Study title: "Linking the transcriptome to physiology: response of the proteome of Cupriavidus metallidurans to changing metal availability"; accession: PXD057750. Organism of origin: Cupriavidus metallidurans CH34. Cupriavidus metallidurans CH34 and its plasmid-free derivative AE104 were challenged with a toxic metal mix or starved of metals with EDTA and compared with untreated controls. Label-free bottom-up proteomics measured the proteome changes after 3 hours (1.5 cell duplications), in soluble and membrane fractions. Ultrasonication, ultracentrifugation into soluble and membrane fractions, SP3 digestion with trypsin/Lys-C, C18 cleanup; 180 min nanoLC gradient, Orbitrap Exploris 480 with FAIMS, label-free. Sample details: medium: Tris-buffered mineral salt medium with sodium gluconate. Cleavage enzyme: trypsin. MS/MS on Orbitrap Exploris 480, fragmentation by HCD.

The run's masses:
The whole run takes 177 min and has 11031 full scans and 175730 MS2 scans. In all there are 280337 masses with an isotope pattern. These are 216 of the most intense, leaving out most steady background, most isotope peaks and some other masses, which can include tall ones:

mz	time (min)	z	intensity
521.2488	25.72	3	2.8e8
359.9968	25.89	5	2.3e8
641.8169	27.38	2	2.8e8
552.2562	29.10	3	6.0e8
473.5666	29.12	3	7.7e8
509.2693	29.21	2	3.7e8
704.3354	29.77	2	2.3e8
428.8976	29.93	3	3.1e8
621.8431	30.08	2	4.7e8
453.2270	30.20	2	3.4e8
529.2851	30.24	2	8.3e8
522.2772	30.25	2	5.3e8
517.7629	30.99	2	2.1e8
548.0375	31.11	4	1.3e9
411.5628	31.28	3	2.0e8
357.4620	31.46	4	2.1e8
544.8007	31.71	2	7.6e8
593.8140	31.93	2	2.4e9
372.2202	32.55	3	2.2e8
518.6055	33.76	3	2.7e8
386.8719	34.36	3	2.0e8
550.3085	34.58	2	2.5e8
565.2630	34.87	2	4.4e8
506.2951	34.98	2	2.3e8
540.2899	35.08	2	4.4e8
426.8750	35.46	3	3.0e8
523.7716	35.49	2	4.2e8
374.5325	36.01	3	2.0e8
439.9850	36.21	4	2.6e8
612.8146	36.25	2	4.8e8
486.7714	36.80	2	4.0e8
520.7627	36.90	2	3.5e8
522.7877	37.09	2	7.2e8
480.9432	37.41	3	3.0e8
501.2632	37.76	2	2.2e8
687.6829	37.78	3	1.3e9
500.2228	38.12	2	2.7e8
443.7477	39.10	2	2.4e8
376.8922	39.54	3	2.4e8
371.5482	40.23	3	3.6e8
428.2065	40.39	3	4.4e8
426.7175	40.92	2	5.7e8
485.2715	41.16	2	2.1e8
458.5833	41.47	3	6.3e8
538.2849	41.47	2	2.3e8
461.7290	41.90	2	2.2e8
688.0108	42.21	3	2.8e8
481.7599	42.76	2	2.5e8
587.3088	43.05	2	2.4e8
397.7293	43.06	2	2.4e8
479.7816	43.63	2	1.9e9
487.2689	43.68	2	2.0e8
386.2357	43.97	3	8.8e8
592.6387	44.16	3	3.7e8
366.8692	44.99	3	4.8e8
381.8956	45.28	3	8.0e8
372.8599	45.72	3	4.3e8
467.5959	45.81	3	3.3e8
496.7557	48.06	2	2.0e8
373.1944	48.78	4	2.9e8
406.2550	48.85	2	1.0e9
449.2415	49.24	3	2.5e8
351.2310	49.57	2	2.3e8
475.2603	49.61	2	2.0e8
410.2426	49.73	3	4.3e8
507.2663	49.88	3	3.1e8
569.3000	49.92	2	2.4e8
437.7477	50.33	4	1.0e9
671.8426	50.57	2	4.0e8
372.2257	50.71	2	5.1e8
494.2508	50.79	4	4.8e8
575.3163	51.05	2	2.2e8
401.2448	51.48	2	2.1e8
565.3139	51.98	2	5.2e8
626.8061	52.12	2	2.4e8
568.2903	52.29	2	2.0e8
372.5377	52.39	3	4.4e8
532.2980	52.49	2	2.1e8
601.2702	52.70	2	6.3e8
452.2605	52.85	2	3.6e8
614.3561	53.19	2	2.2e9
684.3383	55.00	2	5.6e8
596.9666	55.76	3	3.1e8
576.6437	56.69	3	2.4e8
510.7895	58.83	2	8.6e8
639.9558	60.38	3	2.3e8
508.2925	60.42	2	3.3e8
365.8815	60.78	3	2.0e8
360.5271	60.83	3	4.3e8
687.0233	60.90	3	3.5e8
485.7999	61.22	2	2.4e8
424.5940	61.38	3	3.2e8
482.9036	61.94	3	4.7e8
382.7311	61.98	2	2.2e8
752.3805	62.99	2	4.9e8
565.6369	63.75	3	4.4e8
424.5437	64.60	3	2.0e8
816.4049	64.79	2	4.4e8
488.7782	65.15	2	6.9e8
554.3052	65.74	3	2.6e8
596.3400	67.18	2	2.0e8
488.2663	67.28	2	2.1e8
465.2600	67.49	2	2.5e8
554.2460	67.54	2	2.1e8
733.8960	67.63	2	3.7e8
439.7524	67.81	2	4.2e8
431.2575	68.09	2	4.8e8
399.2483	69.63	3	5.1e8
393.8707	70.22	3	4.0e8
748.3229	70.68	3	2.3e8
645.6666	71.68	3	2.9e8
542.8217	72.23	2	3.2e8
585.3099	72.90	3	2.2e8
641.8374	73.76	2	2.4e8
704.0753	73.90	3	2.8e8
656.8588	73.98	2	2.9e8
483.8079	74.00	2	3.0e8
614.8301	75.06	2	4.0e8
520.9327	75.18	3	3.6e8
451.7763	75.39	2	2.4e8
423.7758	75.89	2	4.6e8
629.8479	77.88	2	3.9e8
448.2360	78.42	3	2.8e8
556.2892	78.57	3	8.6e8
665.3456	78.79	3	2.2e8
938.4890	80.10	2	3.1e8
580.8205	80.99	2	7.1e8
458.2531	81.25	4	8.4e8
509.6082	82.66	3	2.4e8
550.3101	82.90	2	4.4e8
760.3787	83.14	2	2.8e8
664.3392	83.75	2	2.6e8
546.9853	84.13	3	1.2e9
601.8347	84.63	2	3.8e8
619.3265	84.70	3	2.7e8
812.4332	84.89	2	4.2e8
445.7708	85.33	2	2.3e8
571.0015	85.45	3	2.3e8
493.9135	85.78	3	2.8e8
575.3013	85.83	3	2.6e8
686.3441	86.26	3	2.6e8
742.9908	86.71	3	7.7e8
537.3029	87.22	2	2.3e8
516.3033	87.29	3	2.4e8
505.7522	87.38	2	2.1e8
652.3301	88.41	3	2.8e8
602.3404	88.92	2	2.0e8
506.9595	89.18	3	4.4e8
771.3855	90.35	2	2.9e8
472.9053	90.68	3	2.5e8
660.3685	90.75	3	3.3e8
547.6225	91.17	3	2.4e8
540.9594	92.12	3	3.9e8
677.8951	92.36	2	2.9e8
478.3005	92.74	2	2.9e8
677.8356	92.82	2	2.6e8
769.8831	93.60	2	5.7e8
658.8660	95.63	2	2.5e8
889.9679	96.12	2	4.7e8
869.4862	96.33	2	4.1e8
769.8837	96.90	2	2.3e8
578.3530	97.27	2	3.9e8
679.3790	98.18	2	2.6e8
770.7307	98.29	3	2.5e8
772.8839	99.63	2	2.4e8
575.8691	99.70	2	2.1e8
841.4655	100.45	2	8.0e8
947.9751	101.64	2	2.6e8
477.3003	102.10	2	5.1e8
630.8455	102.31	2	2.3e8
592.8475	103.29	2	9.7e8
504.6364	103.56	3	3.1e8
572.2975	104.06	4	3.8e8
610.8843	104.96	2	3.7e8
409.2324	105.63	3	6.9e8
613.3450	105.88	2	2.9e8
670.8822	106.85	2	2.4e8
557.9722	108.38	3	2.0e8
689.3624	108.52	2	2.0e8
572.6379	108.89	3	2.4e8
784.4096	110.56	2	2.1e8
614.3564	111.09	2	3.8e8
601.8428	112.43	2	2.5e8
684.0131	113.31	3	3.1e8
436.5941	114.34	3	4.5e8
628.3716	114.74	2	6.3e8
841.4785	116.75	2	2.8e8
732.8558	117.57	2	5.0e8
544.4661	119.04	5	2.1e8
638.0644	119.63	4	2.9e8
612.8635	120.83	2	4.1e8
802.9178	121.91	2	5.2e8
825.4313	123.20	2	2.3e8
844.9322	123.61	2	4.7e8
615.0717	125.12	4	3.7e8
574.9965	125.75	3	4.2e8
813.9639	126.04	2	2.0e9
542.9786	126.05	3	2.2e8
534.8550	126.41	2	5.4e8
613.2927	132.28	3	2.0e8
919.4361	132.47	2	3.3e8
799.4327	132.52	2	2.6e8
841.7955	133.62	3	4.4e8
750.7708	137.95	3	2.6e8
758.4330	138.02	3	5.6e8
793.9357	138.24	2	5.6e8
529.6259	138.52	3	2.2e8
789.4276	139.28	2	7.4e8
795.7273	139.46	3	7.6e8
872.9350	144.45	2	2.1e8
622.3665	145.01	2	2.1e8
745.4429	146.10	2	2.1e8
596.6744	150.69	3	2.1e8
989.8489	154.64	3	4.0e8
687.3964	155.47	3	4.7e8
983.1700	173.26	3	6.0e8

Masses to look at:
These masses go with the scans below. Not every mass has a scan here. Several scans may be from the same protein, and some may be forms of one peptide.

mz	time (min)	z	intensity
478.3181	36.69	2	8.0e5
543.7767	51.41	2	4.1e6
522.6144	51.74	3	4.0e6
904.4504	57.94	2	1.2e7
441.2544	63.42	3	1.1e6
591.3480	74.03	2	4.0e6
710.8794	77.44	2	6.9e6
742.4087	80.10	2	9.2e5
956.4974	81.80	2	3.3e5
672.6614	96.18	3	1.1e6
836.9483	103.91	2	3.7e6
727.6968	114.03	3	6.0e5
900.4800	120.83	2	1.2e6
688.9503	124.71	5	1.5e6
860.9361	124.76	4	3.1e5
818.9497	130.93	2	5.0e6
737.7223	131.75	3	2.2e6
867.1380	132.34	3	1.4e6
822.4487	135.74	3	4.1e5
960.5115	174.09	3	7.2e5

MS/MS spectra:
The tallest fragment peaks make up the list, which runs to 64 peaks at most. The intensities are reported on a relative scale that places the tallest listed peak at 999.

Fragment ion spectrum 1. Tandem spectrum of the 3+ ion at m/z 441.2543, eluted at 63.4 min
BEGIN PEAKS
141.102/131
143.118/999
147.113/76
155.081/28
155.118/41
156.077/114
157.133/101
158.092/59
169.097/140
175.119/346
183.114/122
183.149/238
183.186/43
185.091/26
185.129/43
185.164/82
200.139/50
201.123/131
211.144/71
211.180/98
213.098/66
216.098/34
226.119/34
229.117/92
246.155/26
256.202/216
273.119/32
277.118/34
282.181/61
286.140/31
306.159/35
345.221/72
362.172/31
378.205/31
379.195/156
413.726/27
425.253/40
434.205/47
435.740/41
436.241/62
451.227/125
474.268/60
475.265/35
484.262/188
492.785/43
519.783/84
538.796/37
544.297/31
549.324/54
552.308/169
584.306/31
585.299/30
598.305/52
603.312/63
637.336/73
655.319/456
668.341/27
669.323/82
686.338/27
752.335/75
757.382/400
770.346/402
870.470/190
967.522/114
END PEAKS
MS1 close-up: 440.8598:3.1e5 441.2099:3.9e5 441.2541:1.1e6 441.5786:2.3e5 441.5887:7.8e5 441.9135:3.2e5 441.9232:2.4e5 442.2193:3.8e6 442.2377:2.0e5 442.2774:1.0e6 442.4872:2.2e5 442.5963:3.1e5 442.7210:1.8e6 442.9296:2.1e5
Annotated peaks: -
Candidate peptides: no peptide assigned

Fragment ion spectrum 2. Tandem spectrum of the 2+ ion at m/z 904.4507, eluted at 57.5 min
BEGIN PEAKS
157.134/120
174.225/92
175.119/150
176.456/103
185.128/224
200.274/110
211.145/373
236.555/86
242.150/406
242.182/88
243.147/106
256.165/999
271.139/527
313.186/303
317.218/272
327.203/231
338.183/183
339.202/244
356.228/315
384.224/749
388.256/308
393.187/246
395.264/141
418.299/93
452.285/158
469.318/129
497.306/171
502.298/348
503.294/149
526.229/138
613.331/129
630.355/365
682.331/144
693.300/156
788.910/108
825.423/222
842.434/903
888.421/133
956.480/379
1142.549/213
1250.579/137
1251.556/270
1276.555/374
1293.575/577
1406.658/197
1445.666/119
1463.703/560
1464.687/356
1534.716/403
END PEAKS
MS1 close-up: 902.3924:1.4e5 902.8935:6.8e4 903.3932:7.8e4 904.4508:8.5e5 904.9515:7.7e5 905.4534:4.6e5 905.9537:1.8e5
Annotated peaks: -
Candidate peptides: not identified

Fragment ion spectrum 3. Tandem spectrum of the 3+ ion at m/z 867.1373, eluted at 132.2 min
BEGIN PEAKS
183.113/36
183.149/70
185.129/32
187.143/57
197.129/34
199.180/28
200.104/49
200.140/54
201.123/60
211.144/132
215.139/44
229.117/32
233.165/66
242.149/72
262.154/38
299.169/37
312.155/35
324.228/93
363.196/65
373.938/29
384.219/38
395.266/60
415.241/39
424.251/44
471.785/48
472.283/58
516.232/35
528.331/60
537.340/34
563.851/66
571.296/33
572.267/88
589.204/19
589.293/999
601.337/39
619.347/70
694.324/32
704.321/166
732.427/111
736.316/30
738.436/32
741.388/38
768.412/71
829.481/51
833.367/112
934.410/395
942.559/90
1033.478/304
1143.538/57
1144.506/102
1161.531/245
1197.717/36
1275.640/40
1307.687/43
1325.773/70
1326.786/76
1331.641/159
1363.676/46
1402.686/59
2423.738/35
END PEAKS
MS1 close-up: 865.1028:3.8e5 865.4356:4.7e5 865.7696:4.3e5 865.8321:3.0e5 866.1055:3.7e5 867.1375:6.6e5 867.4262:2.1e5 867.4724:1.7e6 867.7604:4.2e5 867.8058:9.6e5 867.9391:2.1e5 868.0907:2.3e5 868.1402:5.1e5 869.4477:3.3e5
Annotated peaks: 262.154 y2 +SR; 363.196 y3 +T; 589.293 y5 +PE; 704.321 y6 +D; 833.367 y7 +E; 934.410 y8 +T; 1033.478 y9 +V; 1161.531 y10 +Q; 1331.641 y12 +GI; 1402.686 y13 +A; 619.347 b5; 732.427 b6 +L; 829.481 b7 +P; 415.241 b7(2+); 942.559 b8 +L; 471.785 b8(2+); 528.331 b9(2+) +L; 563.851 b10(2+) +A; 1197.717 b11 +A; 1325.773 b13 +AG; 572.267 y5-17; 1143.538 y10-18; 1144.506 y10-17; 601.337 b5-18; 233.165 a2; 183.113 int VT-18; 183.149 int LP-28; 185.129 int LA; 187.143 int TL-28; 197.129 int TL-18; 200.104 int AAG; 201.123 int VT; 211.144 int LP; 215.139 int TL; 242.149 int IQ; 299.169 int GIQ; 324.228 int LPL; 395.266 int PLLA; 537.340 int PLLAAA; 472.283 b8(2+) 13C; 1326.786 b13 13C
Candidate peptides:
#1 IFKETLPLLAAAGIQVTEDPETSR (very strong)
Source protein: ATP phosphoribosyltransferase (hisG, Q1LIA5)

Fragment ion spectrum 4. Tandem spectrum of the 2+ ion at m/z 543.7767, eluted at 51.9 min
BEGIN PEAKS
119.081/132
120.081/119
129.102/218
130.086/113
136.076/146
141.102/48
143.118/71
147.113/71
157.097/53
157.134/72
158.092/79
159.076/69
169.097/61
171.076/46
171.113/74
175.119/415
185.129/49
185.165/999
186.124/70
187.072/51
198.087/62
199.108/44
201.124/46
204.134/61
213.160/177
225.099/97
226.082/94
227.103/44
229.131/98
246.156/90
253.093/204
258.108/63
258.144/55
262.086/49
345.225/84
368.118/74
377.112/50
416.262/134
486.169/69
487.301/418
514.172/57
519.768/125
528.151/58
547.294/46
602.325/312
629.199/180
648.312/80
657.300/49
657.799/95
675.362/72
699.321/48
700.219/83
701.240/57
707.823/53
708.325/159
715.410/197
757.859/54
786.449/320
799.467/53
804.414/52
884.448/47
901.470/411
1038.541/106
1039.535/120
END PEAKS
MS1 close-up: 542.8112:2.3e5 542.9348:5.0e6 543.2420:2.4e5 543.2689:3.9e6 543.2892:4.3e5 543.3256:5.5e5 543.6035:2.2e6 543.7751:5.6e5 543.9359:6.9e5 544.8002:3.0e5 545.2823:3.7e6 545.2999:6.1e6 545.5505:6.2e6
Annotated peaks: -
Candidate peptides: no peptide assigned
Part of the spectrum fits: LVTC[+57.0215]DHDALDAAVAR (3+), giving 175.119 y1; 213.160 b2; 246.156 y2; 345.225 y3; 416.262 y4; 487.301 y5; 602.325 y6; 715.410 y7; 786.449 y8; 901.470 y9

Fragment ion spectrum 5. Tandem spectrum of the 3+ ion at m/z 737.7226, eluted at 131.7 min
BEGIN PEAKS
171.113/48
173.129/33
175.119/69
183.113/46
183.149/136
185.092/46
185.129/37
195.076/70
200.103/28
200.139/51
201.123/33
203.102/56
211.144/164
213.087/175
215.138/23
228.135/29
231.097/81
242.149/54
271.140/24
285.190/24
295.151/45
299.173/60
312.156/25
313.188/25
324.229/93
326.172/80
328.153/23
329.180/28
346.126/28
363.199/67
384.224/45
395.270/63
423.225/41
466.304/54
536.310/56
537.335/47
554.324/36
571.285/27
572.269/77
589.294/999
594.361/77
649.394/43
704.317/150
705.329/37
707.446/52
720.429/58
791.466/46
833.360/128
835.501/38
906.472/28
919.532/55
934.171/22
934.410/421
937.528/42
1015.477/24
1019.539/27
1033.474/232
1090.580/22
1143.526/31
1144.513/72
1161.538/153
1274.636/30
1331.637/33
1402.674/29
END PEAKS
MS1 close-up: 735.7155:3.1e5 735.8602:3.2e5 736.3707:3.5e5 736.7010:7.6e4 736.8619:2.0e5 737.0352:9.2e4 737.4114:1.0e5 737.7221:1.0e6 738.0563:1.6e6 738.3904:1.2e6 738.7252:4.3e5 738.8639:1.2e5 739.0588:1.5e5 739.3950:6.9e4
Relative to scan 3, this peptide measures about 388.24 Da lighter. Shared peaks include that scan's y5, y6, y7, y8, y9, y10, y12 and y13. Moved by the same mass: that scan's b5 to 231.097 (b2 here), b8 to 554.324 (b5 here), b13 to 937.528 (b10 here).
Annotated peaks: 175.119 y1 +R; 363.199 y3 +TS; 589.294 y5 +PE; 295.151 y5(2+); 704.317 y6 +D; 833.360 y7 +E; 934.410 y8 +T; 1033.474 y9 +V; 1161.538 y10 +Q; 1274.636 y11 +I; 1331.637 y12 +G; 1402.674 y13 +A; 231.097 b2 +ET; 554.324 b5 +LPL; 937.528 b10; 571.285 y5-18; 572.269 y5-17; 1015.477 y9-18; 1143.526 y10-18; 1144.513 y10-17; 213.087 b2-18; 326.172 b3-18; 423.225 b4-18; 536.310 b5-18; 649.394 b6-18; 720.429 b7-18; 791.466 b8-18; 919.532 b10-18; 203.102 a2; 171.113 int GI; 173.129 int VT-28; 183.113 int VT-18; 183.149 int LP-28; 185.129 int LA; 200.103 int AAG; 200.139 int QV-28; 201.123 int VT; 211.144 int LP; 215.138 int TL; 228.135 int QV; 242.149 int IQ; 271.140 int AAAG; 299.173 int GIQ; 313.188 int AAGI; 324.229 int LPL; 328.153 int PET; 329.180 int QVT; 346.126 int TED; 466.304 int PLLAA; 537.335 int PLLAAA
Candidate peptides:
#1 ETLPLLAAAGIQVTEDPETSR (very strong)
Source protein: ATP phosphoribosyltransferase (hisG, Q1LIA5)

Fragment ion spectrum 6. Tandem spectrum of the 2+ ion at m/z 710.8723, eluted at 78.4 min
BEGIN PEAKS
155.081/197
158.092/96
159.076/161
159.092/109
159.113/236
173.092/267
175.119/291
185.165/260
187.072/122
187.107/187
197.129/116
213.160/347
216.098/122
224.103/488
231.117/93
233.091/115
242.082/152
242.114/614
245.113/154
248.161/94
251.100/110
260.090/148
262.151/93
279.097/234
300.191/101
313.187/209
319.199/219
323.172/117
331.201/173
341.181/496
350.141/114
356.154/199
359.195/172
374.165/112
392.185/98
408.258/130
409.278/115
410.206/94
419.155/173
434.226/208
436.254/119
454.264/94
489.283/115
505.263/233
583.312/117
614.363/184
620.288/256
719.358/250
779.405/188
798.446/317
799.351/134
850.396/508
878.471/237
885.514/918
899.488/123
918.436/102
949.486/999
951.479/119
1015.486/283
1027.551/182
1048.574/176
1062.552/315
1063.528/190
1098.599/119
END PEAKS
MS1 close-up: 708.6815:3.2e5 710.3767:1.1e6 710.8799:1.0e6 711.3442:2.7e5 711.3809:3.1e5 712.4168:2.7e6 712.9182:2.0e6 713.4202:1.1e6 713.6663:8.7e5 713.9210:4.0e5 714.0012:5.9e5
Annotated peaks: 248.161 y2 +TK; 319.199 y3 +A; 434.226 y4 +D; 505.263 y5 +A; 620.288 y6 +D; 719.358 y7 +V; 850.396 y8 +M; 1062.552 y10 +IV; 173.092 b2 +AT; 359.195 b4 +SV; 155.081 b2-18; 242.114 b3-18; 341.181 b4-18; 454.264 b5-18; 331.201 a4; 300.191 int SVI
Candidate peptides:
#1 ATSVIVMVDADATK (very strong)
Source protein: Molybdenum-pterin binding domain (Dual function transport/regulation) (mopI, Q1LCZ6)

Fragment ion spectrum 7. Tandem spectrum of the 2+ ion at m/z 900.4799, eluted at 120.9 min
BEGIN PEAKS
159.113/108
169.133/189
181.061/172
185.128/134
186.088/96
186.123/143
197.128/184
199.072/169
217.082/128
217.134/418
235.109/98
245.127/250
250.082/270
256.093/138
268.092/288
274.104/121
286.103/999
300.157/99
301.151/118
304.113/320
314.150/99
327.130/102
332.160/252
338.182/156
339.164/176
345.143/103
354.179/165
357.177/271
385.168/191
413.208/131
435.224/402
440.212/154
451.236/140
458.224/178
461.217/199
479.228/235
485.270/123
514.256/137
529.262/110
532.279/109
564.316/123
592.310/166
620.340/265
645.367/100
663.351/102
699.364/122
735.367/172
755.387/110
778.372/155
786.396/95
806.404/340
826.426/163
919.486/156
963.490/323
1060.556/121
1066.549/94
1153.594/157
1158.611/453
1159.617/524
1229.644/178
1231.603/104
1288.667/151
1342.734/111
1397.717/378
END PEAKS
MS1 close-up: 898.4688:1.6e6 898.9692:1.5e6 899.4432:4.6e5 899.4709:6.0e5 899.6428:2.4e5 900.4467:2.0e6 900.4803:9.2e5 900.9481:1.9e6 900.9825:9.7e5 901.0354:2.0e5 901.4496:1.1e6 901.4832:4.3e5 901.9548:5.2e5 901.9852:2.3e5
Annotated peaks: 1060.556 y9; 1159.617 y10 +V; 1288.667 y11 +E; 186.088 b2 +AN; 413.208 b4 +NL; 245.127 y2-17; 332.160 y3-17
Candidate peptides:
#1 ANNLVEVEEIVQISSR (strong)
Source protein: ATP phosphoribosyltransferase (hisG, Q1LIA5)

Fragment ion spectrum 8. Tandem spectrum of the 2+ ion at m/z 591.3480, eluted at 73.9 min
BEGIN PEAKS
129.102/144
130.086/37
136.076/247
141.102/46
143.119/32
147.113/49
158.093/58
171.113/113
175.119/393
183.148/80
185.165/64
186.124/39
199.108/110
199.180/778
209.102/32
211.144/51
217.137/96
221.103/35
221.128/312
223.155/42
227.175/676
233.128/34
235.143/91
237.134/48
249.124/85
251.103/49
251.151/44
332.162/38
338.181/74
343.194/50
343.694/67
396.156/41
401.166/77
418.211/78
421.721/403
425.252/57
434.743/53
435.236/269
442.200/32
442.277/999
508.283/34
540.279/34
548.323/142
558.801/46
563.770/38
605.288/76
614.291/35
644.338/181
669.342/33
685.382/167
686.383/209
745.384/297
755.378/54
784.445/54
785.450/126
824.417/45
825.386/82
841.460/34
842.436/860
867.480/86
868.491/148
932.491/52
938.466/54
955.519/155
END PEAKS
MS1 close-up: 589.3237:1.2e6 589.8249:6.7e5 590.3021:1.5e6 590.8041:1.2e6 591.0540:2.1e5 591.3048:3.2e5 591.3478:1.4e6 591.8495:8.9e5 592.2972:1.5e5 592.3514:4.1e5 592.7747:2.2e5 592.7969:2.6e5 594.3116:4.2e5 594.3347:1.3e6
Annotated peaks: 175.119 y1 +R; 442.277 y4 +PAV; 644.338 y6 +SD; 745.384 y7 +T; 842.436 y8 +P; 421.721 y8(2+); 955.519 y9 +L; 227.175 b2 +LI; 158.093 y1-17; 425.252 y4-17; 540.279 y5-17; 199.180 a2; 143.119 int AV-28; 171.113 int AV; 183.148 int LP-28; 199.108 int PT; 211.144 int LP; 401.166 int PTSD
Candidate peptides:
#1 LILPTSDPAVR (very strong)
Source protein: ATP phosphoribosyltransferase (hisG, Q1LIA5)

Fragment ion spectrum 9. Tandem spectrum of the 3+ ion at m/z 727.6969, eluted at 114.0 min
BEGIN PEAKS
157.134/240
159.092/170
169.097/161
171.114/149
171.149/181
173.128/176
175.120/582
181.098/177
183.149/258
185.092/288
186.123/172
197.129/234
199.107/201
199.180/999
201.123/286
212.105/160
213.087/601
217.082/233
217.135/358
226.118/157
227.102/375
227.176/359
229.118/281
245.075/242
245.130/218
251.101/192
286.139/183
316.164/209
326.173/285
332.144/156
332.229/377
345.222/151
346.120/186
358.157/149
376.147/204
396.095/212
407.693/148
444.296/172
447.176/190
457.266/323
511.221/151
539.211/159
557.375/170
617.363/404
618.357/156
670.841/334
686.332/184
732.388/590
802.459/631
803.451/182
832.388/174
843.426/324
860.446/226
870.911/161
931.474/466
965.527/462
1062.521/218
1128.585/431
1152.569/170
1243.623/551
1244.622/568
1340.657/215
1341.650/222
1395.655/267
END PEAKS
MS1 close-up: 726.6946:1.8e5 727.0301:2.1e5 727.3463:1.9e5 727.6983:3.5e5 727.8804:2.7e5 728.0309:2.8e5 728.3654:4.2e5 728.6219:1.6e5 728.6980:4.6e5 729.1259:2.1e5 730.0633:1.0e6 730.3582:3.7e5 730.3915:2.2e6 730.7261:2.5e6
Annotated peaks: -
Candidate peptides: no confident match

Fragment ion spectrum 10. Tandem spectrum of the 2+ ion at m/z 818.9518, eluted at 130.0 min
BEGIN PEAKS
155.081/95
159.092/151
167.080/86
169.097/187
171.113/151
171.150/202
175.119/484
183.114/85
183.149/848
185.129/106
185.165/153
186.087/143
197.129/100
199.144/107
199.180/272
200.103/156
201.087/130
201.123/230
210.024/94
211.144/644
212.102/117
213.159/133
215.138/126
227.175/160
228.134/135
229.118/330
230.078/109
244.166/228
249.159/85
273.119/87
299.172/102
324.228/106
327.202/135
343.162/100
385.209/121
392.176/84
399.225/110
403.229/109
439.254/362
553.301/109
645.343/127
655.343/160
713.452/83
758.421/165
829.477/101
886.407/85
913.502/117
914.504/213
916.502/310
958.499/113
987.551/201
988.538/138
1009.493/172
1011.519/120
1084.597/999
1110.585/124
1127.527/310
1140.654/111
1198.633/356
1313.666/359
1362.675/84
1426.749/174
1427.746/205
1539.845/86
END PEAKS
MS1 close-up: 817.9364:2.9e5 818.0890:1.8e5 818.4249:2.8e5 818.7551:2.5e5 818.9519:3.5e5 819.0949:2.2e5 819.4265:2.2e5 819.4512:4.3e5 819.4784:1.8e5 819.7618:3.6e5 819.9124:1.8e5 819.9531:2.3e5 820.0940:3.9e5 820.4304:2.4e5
Annotated peaks: -
Candidate peptides: no peptide assigned

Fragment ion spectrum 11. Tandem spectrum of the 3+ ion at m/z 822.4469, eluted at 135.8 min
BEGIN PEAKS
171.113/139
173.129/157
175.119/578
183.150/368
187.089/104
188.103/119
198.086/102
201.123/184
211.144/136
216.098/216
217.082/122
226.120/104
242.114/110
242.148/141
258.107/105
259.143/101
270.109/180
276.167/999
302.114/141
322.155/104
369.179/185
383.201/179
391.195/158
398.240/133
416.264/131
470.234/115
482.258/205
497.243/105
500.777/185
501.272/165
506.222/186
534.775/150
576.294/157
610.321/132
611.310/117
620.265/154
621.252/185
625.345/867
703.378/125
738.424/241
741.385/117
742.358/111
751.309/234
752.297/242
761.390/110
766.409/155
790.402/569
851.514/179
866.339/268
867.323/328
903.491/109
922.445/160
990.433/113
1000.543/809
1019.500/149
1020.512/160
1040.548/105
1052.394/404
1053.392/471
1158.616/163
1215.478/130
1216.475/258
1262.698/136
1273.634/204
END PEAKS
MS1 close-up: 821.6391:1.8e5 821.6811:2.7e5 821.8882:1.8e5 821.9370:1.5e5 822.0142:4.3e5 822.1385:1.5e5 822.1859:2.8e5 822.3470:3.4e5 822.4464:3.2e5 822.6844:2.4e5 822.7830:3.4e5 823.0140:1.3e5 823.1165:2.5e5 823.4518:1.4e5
Annotated peaks: 175.119 y1 +R; 416.264 y3 +QL; 703.378 y6 +SAE; 790.402 y7 +S; 903.491 y8 +I; 1000.543 y9 +P; 500.777 y9(2+); 1158.616 y11 +GT; 1273.634 y12 +N[+0.9840]; 398.240 b4; 766.409 b8; 270.109 int PGD; 369.179 int PGDV; 482.258 int PGDVI
Candidate peptides:
#1 VGIQPGDVILSLN[+0.9840]GTPISSAEQLR (strong)
Source protein: Probable periplasmic serine endoprotease DegP-like (degP, Q1LH84)

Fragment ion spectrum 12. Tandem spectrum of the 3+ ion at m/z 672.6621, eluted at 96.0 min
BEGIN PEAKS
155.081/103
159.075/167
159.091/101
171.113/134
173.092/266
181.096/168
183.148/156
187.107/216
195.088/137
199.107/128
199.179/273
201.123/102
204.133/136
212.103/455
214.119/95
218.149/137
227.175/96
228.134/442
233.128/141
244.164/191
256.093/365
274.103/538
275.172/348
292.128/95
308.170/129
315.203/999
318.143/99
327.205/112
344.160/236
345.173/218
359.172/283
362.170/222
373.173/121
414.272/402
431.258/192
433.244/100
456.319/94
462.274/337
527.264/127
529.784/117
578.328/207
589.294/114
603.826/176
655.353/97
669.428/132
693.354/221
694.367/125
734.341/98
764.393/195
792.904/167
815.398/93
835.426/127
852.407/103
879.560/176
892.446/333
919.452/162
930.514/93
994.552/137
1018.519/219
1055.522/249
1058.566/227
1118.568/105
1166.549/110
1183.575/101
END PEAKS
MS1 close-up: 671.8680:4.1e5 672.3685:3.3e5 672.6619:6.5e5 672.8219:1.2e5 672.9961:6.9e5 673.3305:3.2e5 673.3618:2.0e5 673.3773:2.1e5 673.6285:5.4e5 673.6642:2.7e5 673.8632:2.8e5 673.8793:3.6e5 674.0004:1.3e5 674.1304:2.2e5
Annotated peaks: 204.133 y2 +GK; 275.172 y3 +A; 431.258 y5 +GV; 578.328 y6 +F; 693.354 y7 +D; 764.393 y8 +A; 835.426 y9 +A; 892.446 y10 +G; 1055.522 y11 +Y; 1183.575 y12 +Q; 159.075 b2 +AS; 274.103 b3 +D; 373.173 b4 +V; 734.341 b7 +PTY; 187.107 y2-17; 1166.549 y12-17; 256.093 b3-18; 815.398 b8-18; 228.134 int GVA; 292.128 int YGA; 344.160 int PTY-18; 362.170 int PTY; 589.294 int PTYVQ
Candidate peptides:
#1 ASDVPTYVQYGAADFGVAGK (very strong)
Source protein: ATP phosphoribosyltransferase (hisG, Q1LIA5)
Probably co-isolated: HGLIVNAGHGLHYTNVQPIAALPGIK (4+), giving 195.088 b2; 308.170 b3; 414.272 y4; 669.428 y7; 879.560 y9

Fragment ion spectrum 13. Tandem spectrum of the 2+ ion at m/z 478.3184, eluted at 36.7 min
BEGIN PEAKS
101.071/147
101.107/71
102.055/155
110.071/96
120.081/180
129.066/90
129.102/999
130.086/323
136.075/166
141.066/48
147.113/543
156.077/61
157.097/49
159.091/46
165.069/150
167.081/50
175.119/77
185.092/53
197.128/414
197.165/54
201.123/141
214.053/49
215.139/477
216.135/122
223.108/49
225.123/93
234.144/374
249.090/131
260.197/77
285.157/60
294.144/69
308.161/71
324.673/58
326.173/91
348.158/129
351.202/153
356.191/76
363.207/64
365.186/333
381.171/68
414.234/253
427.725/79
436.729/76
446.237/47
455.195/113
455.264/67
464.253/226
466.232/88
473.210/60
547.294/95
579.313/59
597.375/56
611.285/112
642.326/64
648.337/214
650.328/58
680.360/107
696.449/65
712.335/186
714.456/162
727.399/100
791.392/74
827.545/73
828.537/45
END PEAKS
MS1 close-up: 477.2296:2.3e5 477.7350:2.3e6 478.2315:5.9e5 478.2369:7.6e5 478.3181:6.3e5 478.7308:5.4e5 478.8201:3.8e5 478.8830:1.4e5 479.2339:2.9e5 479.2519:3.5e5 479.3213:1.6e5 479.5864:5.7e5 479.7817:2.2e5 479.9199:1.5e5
Annotated peaks: 147.113 y1 +K; 129.066 b2 +AG; 597.375 b7; 129.102 y1-18; 130.086 y1-17; 101.071 a2; 101.107 immonium K
Candidate peptides:
#1 AGAKVVALVK (weak)
Source protein: Molybdenum-pterin binding domain (Dual function transport/regulation) (mopI, Q1LCZ6), if the peptide is right

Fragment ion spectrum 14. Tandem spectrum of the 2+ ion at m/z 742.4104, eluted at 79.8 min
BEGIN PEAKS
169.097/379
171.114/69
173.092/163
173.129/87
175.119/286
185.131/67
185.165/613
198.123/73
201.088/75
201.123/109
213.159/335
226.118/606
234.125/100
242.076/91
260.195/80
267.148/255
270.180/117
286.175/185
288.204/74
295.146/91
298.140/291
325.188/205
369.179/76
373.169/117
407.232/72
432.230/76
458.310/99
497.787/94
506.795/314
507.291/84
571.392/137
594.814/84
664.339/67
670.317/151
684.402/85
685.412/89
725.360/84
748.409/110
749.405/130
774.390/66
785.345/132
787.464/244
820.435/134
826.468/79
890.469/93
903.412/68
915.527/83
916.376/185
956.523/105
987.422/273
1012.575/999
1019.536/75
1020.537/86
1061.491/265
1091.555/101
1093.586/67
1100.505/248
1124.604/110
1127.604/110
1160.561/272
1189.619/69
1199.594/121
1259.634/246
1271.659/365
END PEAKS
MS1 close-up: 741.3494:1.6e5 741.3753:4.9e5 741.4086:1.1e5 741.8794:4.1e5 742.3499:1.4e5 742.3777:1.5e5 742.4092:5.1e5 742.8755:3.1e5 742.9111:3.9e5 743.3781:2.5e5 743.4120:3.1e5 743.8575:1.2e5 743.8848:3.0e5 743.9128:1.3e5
Annotated peaks: 175.119 y1 +R; 288.204 y2 +I; 458.310 y4 +AV; 571.392 y5 +I; 787.464 y7 +TD; 915.527 y8 +Q; 1012.575 y9 +P; 506.795 y9(2+); 1127.604 y10 +D; 1271.659 y12 +GS; 213.159 b2 +VL; 270.180 b3 +G; 497.787 y9-18(2+); 185.165 a2; 373.169 int LGSD
Candidate peptides:
#1 VLGSDPQTDIAVIR (very strong)
Source protein: Probable periplasmic serine endoprotease DegP-like (degP, Q1LH84)
Probably co-isolated: TAIVLAMDGSTYSR (2+), giving 173.092 b2; 286.175 b3; 670.317 y6; 785.345 y7; 916.376 y8; 987.422 y9; 1100.505 y10

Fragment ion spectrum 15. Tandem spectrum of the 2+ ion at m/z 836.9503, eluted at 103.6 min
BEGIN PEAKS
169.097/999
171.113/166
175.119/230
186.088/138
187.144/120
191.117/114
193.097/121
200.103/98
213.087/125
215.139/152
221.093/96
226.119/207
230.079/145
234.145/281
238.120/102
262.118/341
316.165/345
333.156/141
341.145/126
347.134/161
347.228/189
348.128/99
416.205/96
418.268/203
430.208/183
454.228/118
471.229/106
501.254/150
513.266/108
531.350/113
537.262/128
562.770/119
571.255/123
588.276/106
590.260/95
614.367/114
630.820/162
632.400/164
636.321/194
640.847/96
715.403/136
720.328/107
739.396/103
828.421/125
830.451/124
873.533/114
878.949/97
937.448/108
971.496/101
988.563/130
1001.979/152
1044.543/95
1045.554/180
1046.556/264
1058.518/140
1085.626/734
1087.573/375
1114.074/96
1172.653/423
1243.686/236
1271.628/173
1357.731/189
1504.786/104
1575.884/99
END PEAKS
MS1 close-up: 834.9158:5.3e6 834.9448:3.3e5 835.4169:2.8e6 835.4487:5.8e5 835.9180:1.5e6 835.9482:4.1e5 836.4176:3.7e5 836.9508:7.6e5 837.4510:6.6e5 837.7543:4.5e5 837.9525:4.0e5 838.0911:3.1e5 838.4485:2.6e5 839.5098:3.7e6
Annotated peaks: 234.145 y2 +SK; 347.228 y3 +L; 418.268 y4 +A; 531.350 y5 +L; 632.400 y6 +T; 873.533 y8 +QL; 988.563 y9 +D; 1085.626 y10 +P; 1172.653 y11 +S; 1243.686 y12 +A; 1357.731 y13 +N; 1504.786 y14 +F; 169.097 b2 +PA; 316.165 b3 +F; 430.208 b4 +N; 501.254 b5 +A; 588.276 b6 +S; 571.255 b6-17; 828.421 p-17(2+); 186.088 int NA; 187.144 int LT-28; 213.087 int PD; 215.139 int LT; 262.118 int FN; 333.156 int AFN; 341.145 int PDQ; 454.228 int PDQL
Candidate peptides:
#1 PAFNASPDQLTLALSK (very strong)
Source protein: ATP phosphoribosyltransferase (hisG, Q1LIA5)

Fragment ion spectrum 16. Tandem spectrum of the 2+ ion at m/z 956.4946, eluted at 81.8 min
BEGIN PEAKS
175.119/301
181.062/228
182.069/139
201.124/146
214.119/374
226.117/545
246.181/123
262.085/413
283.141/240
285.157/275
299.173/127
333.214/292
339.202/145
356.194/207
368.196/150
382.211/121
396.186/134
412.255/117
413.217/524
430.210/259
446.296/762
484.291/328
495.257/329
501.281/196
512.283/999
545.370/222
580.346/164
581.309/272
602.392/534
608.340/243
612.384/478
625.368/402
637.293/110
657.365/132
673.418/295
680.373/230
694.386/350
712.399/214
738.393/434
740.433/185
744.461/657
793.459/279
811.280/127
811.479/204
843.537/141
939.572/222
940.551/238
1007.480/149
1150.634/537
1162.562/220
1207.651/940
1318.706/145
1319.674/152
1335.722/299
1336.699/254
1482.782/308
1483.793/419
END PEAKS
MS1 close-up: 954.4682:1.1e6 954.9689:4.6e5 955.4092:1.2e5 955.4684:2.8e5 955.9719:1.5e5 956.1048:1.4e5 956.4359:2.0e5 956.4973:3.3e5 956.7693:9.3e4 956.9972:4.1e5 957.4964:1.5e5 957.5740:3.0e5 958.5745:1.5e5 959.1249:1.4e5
Annotated peaks: 175.119 y1 +R; 612.384 y5; 740.433 y6 +Q; 811.479 y7 +A; 1150.634 y10 +PQN; 1207.651 y11 +G; 1335.722 y12 +Q; 1482.782 y13 +F; 430.210 b4; 1318.706 y12-17; 283.141 int GPQ; 339.202 int PQL; 1483.793 y13 13C
Candidate peptides:
#1 FGPQFQGPQNAQPQLVR (very strong)
Source protein: Probable periplasmic serine endoprotease DegP-like (degP, Q1LH84)

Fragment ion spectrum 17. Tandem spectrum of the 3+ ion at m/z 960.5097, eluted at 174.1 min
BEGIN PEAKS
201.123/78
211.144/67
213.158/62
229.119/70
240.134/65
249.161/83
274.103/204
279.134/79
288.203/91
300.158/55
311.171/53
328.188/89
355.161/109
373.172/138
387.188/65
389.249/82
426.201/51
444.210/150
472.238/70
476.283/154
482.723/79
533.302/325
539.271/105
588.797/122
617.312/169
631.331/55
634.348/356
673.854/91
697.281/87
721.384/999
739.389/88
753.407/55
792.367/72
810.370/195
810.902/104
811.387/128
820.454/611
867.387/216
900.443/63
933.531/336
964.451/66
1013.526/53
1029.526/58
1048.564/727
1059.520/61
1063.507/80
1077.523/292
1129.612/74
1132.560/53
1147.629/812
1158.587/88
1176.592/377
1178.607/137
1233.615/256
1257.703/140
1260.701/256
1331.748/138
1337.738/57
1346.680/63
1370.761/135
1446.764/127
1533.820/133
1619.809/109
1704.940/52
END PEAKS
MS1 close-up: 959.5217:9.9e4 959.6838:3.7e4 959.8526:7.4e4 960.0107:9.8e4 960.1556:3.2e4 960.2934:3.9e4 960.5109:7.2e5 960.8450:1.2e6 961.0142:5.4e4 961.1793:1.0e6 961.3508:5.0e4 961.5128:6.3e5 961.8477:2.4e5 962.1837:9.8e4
Annotated peaks: 288.203 y2 +LR; 389.249 y3 +T; 476.283 y4 +S; 533.302 y5 +G; 634.348 y6 +T; 721.384 y7 +S; 820.454 y8 +V; 933.531 y9 +L; 1048.564 y10 +D; 1147.629 y11 +V; 1260.701 y12 +I; 1331.748 y13 +A; 1446.764 y14 +D; 1533.820 y15 +S; 697.281 b6; 810.370 b7 +L; 867.387 b8 +G; 964.451 b9 +P; 1077.523 b10 +L; 1176.592 b11 +V; 1233.615 b12 +G; 1346.680 b13 +L; 1619.809 b16 +SDA; 1129.612 y11-18; 792.367 b7-18; 900.443 b9-64; 1013.526 b10-64; 1059.520 b10-18; 1158.587 b11-18; 249.161 a2; 201.123 int LS; 211.144 int PL; 213.158 int LV; 229.119 int DL; 274.103 int SDA; 328.188 int IVD; 373.172 int GLSD; 387.188 int LSDA
Candidate peptides:
#1 LYGSM[+15.9949]ELGPLVGLSDAIVDLVSTGSTLR (very strong)
Source protein: ATP phosphoribosyltransferase (hisG, Q1LIA5)

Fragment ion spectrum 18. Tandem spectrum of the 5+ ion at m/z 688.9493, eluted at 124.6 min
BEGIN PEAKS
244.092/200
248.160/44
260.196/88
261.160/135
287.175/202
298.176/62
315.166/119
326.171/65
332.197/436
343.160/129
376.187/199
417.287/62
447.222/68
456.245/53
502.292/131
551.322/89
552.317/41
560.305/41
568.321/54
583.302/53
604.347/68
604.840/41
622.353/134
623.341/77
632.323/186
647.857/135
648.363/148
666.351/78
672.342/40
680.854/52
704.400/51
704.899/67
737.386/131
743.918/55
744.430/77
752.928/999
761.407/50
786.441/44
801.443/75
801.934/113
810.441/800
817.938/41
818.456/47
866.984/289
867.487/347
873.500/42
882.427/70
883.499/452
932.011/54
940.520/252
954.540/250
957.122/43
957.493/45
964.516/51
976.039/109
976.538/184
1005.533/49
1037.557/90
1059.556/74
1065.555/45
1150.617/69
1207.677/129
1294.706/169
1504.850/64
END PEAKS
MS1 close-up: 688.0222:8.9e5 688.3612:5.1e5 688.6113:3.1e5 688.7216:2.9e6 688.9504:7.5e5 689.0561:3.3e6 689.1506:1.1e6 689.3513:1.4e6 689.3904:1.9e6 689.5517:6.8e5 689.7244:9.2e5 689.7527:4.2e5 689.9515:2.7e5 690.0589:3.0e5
Annotated peaks: 248.160 y2 +TK; 632.323 y6; 873.500 y8 +LK; 1059.556 y10 +AD; 761.407 y14(2+); 817.938 y15(2+) +L; 882.427 y25(3+); 244.092 b3 +AGD; 343.160 b4 +V; 456.245 b5 +I; 666.351 b7-17; 315.166 a4
Candidate peptides:
#1 AGDVIVQLGDDVIDHSGDLPEHVADLKPGTETK (strong)
Source protein: Probable periplasmic serine endoprotease DegP-like (degP, Q1LH84)

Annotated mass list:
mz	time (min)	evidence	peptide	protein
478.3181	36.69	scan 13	AGAKVVALVK (only a guess)	mopI, if the peptide is right
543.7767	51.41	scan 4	unassigned	-
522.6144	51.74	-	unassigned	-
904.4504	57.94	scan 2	unassigned	-
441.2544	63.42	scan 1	unassigned	-
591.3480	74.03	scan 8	LILPTSDPAVR	hisG
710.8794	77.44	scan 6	ATSVIVMVDADATK	mopI
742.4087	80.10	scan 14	VLGSDPQTDIAVIR	degP
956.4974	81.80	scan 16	FGPQFQGPQNAQPQLVR	degP
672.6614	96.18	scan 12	ASDVPTYVQYGAADFGVAGK	hisG
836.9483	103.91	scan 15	PAFNASPDQLTLALSK	hisG
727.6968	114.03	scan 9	unassigned	-
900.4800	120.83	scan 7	ANNLVEVEEIVQISSR	hisG
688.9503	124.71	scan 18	AGDVIVQLGDDVIDHSGDLPEHVADLKPGTETK	degP
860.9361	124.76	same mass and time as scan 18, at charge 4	AGDVIVQLGDDVIDHSGDLPEHVADLKPGTETK	degP
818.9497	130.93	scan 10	unassigned	-
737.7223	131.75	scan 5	ETLPLLAAAGIQVTEDPETSR	hisG
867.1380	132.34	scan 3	IFKETLPLLAAAGIQVTEDPETSR	hisG
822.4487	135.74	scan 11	VGIQPGDVILSLN[+0.9840]GTPISSAEQLR	degP
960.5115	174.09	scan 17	LYGSM[+15.9949]ELGPLVGLSDAIVDLVSTGSTLR	hisG

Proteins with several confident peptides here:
- Scans 3, 5, 7, 8, 12, 15 and 17: 7 peptides of ATP phosphoribosyltransferase (hisG, Q1LIA5). These scans cover residues 3-18, 21-44, 46-56, 62-81 and 151-194 of its 224 residues.
- Scans 11, 14, 16 and 18: 4 peptides of Probable periplasmic serine endoprotease DegP-like (degP, Q1LH84). These scans cover residues 100-116, 157-170, 334-366 and 436-459 of its 487 residues.